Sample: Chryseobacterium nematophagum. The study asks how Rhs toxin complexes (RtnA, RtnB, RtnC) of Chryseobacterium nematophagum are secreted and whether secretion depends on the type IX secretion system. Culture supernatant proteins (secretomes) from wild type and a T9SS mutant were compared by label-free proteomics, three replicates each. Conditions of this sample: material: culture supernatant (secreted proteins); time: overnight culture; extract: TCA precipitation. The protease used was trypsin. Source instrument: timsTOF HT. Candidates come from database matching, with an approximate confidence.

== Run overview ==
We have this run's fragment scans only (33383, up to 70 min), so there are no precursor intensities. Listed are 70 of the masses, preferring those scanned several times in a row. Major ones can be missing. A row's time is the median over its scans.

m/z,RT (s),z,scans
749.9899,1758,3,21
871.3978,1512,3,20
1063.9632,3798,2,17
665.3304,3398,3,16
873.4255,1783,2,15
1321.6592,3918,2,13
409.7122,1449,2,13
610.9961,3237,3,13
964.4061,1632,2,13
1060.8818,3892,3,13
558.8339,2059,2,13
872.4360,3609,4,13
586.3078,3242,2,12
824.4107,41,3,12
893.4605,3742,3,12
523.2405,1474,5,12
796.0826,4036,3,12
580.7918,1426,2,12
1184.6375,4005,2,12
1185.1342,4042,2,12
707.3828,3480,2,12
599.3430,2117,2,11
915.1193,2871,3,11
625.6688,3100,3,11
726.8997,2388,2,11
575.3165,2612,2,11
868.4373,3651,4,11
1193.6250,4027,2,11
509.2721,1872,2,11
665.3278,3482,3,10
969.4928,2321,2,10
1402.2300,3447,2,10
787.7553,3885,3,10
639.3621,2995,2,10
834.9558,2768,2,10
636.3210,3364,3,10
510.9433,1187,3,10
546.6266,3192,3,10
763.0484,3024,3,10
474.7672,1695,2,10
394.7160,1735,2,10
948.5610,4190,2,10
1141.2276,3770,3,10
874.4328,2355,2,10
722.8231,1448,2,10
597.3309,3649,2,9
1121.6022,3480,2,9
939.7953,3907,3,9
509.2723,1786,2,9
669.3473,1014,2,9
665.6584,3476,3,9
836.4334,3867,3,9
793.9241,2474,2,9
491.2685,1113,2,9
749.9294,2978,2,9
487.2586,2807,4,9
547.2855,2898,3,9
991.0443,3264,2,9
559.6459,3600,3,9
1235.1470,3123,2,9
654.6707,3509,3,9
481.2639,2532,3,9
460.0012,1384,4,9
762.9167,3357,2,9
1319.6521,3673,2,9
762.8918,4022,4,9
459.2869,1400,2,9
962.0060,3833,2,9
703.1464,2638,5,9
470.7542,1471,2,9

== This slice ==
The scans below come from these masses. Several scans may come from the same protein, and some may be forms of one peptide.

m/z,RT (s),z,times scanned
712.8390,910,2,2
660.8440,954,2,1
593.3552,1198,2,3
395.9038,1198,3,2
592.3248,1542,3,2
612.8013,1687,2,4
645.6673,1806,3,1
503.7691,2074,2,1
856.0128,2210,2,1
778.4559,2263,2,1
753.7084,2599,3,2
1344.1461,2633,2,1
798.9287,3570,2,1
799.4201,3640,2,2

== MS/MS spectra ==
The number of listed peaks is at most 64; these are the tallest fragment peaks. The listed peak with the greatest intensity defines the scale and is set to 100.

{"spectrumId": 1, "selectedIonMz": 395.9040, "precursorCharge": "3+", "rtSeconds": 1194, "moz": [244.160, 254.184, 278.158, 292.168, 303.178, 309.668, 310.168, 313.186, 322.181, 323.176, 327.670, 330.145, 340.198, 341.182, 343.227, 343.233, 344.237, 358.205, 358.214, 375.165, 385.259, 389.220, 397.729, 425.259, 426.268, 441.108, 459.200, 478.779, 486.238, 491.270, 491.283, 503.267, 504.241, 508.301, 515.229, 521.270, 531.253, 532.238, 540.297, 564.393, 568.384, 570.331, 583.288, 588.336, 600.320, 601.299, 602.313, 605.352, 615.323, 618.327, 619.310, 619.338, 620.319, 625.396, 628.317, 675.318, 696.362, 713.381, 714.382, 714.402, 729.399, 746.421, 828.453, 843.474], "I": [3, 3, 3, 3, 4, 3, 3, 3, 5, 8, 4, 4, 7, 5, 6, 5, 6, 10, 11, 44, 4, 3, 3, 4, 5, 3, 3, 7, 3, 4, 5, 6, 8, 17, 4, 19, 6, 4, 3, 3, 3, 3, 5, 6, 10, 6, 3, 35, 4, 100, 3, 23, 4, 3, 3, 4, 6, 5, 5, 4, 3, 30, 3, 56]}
Explained peaks:
358.205 → y3
521.270 → y4
618.327 → y5
309.668 → y5++
746.421 → y6
843.474 → y7
478.779 → y8++
343.233 → b3
568.384 → b5
340.198 → y3-H2O
341.182 → y3-NH3
504.241 → y4-NH3
601.299 → y5-NH3
729.399 → y6-NH3
375.165 → PYN internal
389.220 → KPY internal
First choice: TKLPKPYNPK
Confidence: 0.99

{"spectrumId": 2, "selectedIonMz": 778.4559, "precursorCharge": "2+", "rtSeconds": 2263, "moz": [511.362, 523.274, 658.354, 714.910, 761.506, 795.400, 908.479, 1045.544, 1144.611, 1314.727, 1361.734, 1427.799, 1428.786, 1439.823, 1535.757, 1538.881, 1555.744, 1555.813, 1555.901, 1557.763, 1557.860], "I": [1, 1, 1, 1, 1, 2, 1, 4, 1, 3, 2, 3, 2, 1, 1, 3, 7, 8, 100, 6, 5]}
Explained peaks:
795.400 → y7
908.479 → y8
1045.544 → y9
523.274 → y9++
1144.611 → y10
1314.727 → y12
1427.799 → y13
511.362 → b5
761.506 → b7
1555.901 → precursor
First choice: KLGLVHLDTGALYR
Confidence: 0.90

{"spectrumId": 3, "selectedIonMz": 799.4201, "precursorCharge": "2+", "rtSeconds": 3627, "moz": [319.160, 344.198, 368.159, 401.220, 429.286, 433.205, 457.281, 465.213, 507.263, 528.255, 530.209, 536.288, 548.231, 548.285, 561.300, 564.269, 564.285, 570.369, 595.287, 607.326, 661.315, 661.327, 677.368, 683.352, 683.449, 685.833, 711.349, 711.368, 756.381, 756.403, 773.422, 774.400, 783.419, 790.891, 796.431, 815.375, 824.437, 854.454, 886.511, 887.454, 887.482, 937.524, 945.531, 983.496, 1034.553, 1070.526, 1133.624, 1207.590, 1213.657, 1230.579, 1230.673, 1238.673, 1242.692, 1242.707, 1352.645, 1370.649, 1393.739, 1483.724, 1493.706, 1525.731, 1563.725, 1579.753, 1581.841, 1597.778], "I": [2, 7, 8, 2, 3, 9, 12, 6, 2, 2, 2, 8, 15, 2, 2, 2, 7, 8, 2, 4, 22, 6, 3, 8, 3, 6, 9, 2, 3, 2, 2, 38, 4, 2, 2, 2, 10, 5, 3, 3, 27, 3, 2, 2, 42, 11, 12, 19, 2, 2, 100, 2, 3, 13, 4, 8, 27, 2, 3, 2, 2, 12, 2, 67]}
Explained peaks:
319.160 → y3
433.205 → y4
548.231 → y5
661.315 → y6
774.400 → y7
887.482 → y8
1034.553 → y9
1133.624 → y10
1230.673 → y11
1393.739 → y12
368.159 → b3
465.213 → b4
564.285 → b5
711.349 → b6
824.437 → b7
937.524 → b8
756.381 → y7-H2O
1213.657 → y11-NH3
607.326 → y11-NH3++
536.288 → a5
683.352 → a6
344.198 → PVF internal
457.281 → PVFI internal
507.263 → YPVF internal
570.369 → PVFII internal
683.449 → PVFIIL internal
First choice: FGYPVFIILDNN[Deamidated]GK
Confidence: 0.95

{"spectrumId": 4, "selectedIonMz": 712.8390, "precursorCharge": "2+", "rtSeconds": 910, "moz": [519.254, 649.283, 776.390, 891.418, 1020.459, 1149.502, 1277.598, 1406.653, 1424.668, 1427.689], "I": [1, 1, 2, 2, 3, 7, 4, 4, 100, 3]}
Explained peaks:
1020.459 → b9
1149.502 → b10
First choice: DIDEFSAELETR
Confidence: 0.60

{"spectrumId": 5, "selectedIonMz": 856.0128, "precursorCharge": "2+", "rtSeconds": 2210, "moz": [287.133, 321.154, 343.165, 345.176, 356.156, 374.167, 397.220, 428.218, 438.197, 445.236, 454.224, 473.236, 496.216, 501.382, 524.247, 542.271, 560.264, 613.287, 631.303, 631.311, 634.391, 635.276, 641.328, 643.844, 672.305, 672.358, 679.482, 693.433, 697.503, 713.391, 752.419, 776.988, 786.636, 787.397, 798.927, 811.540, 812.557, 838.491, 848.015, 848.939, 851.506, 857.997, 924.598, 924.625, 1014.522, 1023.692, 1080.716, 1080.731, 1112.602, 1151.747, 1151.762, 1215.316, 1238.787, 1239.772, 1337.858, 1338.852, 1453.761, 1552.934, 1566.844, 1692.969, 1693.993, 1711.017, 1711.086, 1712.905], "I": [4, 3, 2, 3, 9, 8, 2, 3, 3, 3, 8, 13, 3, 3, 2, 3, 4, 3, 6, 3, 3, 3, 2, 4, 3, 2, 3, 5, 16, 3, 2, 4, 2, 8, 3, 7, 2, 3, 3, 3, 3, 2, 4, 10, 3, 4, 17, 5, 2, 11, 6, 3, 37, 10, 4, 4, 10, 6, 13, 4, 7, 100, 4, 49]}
Explained peaks:
501.382 → y4
697.503 → y6
811.540 → y7
924.625 → y8
1023.692 → y9
1080.716 → y10
1151.747 → y11
1238.787 → y12
1337.858 → y13
1552.934 → y15
374.167 → b4
473.236 → b5
560.264 → b6
631.303 → b7
787.397 → b9
1014.522 → b11
356.156 → b4-H2O
613.287 → b7-H2O
1711.017 → precursor
287.133 → ASQ internal
1338.852 → y13 iso1
First choice: SASQVSAGVINPVILKK
Confidence: 0.99

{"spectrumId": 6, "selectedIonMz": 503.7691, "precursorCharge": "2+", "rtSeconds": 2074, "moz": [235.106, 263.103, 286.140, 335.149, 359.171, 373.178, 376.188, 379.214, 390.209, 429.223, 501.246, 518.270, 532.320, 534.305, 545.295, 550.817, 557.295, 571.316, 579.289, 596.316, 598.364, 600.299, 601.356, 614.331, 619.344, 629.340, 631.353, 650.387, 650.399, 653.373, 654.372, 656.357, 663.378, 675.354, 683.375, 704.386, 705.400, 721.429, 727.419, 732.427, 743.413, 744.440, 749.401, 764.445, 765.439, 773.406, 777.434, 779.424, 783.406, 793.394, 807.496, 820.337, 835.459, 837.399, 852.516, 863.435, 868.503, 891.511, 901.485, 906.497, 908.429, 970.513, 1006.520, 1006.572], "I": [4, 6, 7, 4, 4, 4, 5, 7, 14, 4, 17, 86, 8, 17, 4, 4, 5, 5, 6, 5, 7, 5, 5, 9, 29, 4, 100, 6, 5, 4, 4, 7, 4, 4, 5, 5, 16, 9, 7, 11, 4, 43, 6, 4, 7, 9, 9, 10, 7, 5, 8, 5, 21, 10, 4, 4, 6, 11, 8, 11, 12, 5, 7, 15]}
Explained peaks:
390.209 → y3
518.270 → y4
631.353 → y5
744.440 → y6
891.511 → y7
263.103 → b2
376.188 → b3
501.246 → y4-NH3
614.331 → y5-NH3
727.419 → y6-NH3
600.299 → b5-NH3
235.106 → a2
First choice: DFLLQSQR
Confidence: 0.99

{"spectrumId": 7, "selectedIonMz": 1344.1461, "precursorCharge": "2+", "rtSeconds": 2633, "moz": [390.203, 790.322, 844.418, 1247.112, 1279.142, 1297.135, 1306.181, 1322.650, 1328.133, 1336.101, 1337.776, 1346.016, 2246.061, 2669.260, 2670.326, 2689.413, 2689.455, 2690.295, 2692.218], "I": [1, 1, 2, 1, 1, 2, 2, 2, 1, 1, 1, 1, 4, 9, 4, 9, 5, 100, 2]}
Explained peaks:
390.203 → y3
844.418 → y7
2246.061 → y18
First choice: NIVDSNYLYYHLNFSPDNKNEK
Confidence: 0.60

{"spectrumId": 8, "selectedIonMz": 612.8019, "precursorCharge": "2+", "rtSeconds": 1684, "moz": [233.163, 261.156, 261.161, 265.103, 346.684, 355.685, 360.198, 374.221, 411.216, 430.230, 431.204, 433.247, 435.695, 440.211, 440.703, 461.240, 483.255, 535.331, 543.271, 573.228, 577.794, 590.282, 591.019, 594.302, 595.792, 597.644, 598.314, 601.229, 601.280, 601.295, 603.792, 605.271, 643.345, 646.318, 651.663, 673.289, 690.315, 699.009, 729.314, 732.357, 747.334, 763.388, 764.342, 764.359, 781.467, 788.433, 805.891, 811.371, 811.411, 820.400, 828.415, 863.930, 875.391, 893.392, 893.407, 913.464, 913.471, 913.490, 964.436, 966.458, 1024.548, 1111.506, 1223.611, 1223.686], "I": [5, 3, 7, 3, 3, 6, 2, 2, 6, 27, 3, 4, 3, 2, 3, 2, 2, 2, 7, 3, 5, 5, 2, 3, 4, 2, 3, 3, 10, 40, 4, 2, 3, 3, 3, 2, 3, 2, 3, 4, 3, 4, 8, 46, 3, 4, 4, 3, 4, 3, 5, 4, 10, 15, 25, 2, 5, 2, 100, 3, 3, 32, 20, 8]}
Explained peaks:
430.230 → y4
601.295 → y6
764.359 → y7
893.407 → y8
964.436 → y9
1111.506 → y10
261.161 → b2
461.240 → b4
747.334 → y7-NH3
875.391 → b8-NH3
233.163 → a2
433.247 → a4
603.792 → precursor-H2O++
First choice: IFAEYGNPGEK
Confidence: 0.99

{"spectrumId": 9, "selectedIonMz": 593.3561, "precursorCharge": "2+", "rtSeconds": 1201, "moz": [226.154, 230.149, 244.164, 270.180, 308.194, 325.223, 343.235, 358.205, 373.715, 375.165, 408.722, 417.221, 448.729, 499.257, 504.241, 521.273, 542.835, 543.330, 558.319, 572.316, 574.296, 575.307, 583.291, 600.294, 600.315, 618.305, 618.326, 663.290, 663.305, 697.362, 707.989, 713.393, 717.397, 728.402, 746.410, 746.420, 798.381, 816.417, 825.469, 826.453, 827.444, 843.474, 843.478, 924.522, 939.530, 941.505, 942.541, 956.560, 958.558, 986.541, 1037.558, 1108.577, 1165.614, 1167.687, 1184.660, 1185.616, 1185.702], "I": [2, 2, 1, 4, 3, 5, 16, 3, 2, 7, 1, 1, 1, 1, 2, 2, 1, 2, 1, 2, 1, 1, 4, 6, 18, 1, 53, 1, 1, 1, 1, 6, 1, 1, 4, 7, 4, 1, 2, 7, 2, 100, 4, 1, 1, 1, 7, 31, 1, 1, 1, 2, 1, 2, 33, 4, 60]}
The same neutral mass as scan 1, in a different charge state and at about the same time. Recurring here: that scan's b3, y3, y4, y5, y6 and y7.
Explained peaks:
244.164 → y2
358.205 → y3
521.273 → y4
618.326 → y5
746.420 → y6
373.715 → y6++
843.474 → y7
956.560 → y8
542.835 → y9++
230.149 → b2
343.235 → b3
942.541 → b8
226.154 → y2-H2O
504.241 → y4-NH3
826.453 → y7-NH3
939.530 → y8-NH3
325.223 → b3-H2O
924.522 → b8-H2O
1185.702 → precursor
375.165 → PYN internal
600.315 → PKPYN internal
First choice: TKLPKPYNPK
Confidence: 0.99

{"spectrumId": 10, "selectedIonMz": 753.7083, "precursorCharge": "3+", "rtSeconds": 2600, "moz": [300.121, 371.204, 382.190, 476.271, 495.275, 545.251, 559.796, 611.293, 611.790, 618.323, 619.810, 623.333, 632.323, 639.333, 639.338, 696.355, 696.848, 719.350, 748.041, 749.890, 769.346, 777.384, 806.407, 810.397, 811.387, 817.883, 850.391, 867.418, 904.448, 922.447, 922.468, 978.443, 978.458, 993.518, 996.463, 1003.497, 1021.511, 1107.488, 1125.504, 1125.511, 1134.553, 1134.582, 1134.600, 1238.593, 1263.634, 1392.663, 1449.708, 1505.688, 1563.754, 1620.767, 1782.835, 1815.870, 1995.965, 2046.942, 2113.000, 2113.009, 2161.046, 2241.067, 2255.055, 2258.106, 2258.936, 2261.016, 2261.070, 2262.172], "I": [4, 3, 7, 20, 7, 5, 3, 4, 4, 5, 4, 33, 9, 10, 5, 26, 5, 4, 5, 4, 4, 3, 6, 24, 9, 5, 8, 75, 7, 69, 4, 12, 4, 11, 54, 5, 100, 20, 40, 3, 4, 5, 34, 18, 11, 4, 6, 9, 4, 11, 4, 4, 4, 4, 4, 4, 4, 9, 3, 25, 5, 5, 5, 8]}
Explained peaks:
476.271 → y4
639.333 → y5
696.355 → y6
810.397 → y7
867.418 → y8
996.463 → y9
1125.504 → y10
1238.593 → y11
382.190 → b3
495.275 → b4
623.333 → b5
922.447 → b8
1021.511 → b9
1134.600 → b10
1263.634 → b11
632.323 → b11++
696.848 → b12++
1449.708 → b13
1563.754 → b14
1620.767 → b15
2113.000 → b19
850.391 → y8-NH3
978.458 → y9-H2O
1107.488 → y10-H2O
611.293 → y11-NH3++
1003.497 → b9-H2O
993.518 → a9
300.121 → PSD internal
611.790 → y11-NH3++ iso1
First choice: MIHIQPSDVLEEGNGYSLEK
Confidence: 0.99

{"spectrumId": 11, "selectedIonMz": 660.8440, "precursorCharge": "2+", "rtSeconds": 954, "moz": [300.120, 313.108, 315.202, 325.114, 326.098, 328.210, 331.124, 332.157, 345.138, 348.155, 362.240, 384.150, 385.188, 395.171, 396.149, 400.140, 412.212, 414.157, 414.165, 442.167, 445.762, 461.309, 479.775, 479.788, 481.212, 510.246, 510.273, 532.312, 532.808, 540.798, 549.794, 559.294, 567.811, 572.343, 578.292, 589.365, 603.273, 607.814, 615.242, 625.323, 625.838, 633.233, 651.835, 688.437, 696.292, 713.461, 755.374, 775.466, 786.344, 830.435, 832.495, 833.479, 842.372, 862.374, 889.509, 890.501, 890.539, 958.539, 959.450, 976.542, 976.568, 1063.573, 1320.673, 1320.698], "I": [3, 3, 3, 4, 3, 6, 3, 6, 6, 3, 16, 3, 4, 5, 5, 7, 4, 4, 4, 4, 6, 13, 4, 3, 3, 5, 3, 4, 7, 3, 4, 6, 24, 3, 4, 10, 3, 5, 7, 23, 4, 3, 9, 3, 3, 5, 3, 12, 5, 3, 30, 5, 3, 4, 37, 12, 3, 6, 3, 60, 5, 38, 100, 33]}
Explained peaks:
362.240 → y3
461.309 → y4
589.365 → y5
688.437 → y6
775.466 → y7
832.495 → y8
889.509 → y9
976.542 → y10
1063.573 → y11
567.811 → y12++
625.323 → y13++
345.138 → b4
959.450 → b11
572.343 → y5-NH3
958.539 → y10-H2O
479.775 → y10-H2O++
559.294 → y12-NH3++
414.165 → b5-H2O
615.242 → b8-H2O
842.372 → b10-H2O
651.835 → precursor-H2O++
1320.673 → precursor
315.202 → VSK internal
First choice: ADASSGGSVQVSKK
Confidence: 0.99

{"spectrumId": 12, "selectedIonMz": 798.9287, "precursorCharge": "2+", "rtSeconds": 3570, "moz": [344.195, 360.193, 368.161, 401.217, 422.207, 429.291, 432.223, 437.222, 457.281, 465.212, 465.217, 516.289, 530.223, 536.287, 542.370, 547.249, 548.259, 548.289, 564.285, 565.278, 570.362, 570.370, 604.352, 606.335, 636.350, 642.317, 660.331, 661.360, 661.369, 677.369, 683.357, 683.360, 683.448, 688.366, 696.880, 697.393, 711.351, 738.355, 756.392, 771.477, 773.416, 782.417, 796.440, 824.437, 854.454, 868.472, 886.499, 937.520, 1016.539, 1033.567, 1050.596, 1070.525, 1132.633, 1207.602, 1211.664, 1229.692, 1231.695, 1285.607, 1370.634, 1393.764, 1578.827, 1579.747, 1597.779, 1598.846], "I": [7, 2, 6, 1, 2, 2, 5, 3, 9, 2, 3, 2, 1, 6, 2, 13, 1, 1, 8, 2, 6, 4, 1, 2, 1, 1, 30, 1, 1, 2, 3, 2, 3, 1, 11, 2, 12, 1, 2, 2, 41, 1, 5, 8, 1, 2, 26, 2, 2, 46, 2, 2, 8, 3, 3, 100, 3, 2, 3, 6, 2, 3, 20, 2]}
Compared with scan 3, the neutral mass is about 0.98 Da lighter. Recurring here: scan 3's b3, b4, b5, b6, b7 and b8. Moved by the same mass: that scan's y4 to 432.223, y5 to 547.249, y6 to 660.331, y7 to 773.416, y8 to 886.499.
Explained peaks:
432.223 → y4
547.249 → y5
660.331 → y6
773.416 → y7
886.499 → y8
1033.567 → y9
1132.633 → y10
1229.692 → y11
696.880 → y12++
368.161 → b3
465.212 → b4
564.285 → b5
711.351 → b6
824.437 → b7
937.520 → b8
1050.596 → b9
530.223 → y5-NH3
642.317 → y6-H2O
756.392 → y7-NH3
1016.539 → y9-NH3
688.366 → y12-NH3++
437.222 → a4
536.287 → a5
683.357 → a6
796.440 → a7
344.195 → PVF internal
360.193 → YPV internal
457.281 → PVFI internal
570.362 → PVFII internal
683.448 → PVFIIL internal
First choice: FGYPVFIILDNNGK
Confidence: 0.99

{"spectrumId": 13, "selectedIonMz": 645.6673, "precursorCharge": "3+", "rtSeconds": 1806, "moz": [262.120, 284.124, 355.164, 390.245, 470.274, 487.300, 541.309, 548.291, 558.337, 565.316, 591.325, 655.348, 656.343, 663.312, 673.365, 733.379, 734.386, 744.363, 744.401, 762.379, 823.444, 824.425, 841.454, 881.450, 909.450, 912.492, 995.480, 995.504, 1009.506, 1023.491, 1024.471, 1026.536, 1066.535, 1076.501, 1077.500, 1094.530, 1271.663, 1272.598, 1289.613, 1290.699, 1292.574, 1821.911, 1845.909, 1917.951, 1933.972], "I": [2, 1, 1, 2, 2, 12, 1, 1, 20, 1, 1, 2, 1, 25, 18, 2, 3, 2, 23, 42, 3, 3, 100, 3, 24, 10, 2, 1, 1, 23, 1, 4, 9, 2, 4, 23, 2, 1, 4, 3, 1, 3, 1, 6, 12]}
Explained peaks: no assignments
First choice: no confident match

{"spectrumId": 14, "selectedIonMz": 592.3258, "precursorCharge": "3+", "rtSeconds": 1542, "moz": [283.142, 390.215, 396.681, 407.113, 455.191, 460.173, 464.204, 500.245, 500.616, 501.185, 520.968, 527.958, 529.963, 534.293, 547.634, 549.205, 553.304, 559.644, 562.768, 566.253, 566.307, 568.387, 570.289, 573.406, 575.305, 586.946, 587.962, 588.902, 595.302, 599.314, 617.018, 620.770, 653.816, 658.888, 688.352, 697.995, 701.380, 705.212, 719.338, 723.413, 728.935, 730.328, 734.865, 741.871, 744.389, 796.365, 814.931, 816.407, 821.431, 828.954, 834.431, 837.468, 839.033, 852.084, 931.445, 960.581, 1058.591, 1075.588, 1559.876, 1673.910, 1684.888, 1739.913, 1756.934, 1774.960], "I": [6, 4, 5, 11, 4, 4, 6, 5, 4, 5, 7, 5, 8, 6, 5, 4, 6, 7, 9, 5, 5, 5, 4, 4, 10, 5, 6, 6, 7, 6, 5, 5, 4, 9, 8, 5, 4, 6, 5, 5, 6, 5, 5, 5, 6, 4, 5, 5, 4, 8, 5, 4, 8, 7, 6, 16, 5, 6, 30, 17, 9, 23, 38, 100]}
Explained peaks:
573.406 → y5
960.581 → y9
1075.588 → y10
658.888 → y12++
723.413 → y13++
1559.876 → y14
1673.910 → y15
837.468 → y15++
814.931 → b15++
1058.591 → y10-NH3
828.954 → y15-NH3++
1774.960 → precursor
First choice: TNNEIKDSGDKSLLIK
Confidence: 0.99

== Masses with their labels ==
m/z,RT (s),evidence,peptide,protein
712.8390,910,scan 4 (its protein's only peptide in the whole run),DIDEFSAELETR (uncertain),"Uncharacterized protein (A0A3M7LG14), if the peptide is right (rests on one peptide)"
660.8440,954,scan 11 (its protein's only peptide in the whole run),ADASSGGSVQVSKK,DUF2807 domain-containing protein (A0A3M7LC19) (rests on one peptide)
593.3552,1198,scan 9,TKLPKPYNPK,Thioredoxin family protein (A0A3M7L6J4)
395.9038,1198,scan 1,TKLPKPYNPK,Thioredoxin family protein (A0A3M7L6J4)
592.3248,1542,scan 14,TNNEIKDSGDKSLLIK,Thioredoxin family protein (A0A3M7L6J4)
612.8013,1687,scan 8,IFAEYGNPGEK,Thioredoxin family protein (A0A3M7L6J4)
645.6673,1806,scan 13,unassigned,-
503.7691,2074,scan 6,DFLLQSQR,cmk
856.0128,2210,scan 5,SASQVSAGVINPVILKK,FAD-binding oxidoreductase (A0A3M7TKR0)
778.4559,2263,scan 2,KLGLVHLDTGALYR,cmk
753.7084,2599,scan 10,MIHIQPSDVLEEGNGYSLEK,Thioredoxin family protein (A0A3M7L6J4)
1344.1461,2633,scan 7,NIVDSNYLYYHLNFSPDNKNEK (uncertain),"Thioredoxin family protein (A0A3M7L6J4), if the peptide is right"
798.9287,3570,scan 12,FGYPVFIILDNNGK,Thioredoxin family protein (A0A3M7L6J4)
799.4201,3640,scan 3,FGYPVFIILDNN[Deamidated]GK,Thioredoxin family protein (A0A3M7L6J4)

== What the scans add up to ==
- Scans 1, 3, 8, 9, 10, 12 and 14: 5 peptides of Thioredoxin family protein (D1632_11995, A0A3M7L6J4). These scans cover residues 22-37, 54-63 and 133-177 of its 189 residues. Scan 7 may belong here too.
- Scans 2 and 6: 2 peptides of Cytidylate kinase (cmk, A0A3M7LD92). These scans cover residues 26-39 and 112-119 of its 224 residues.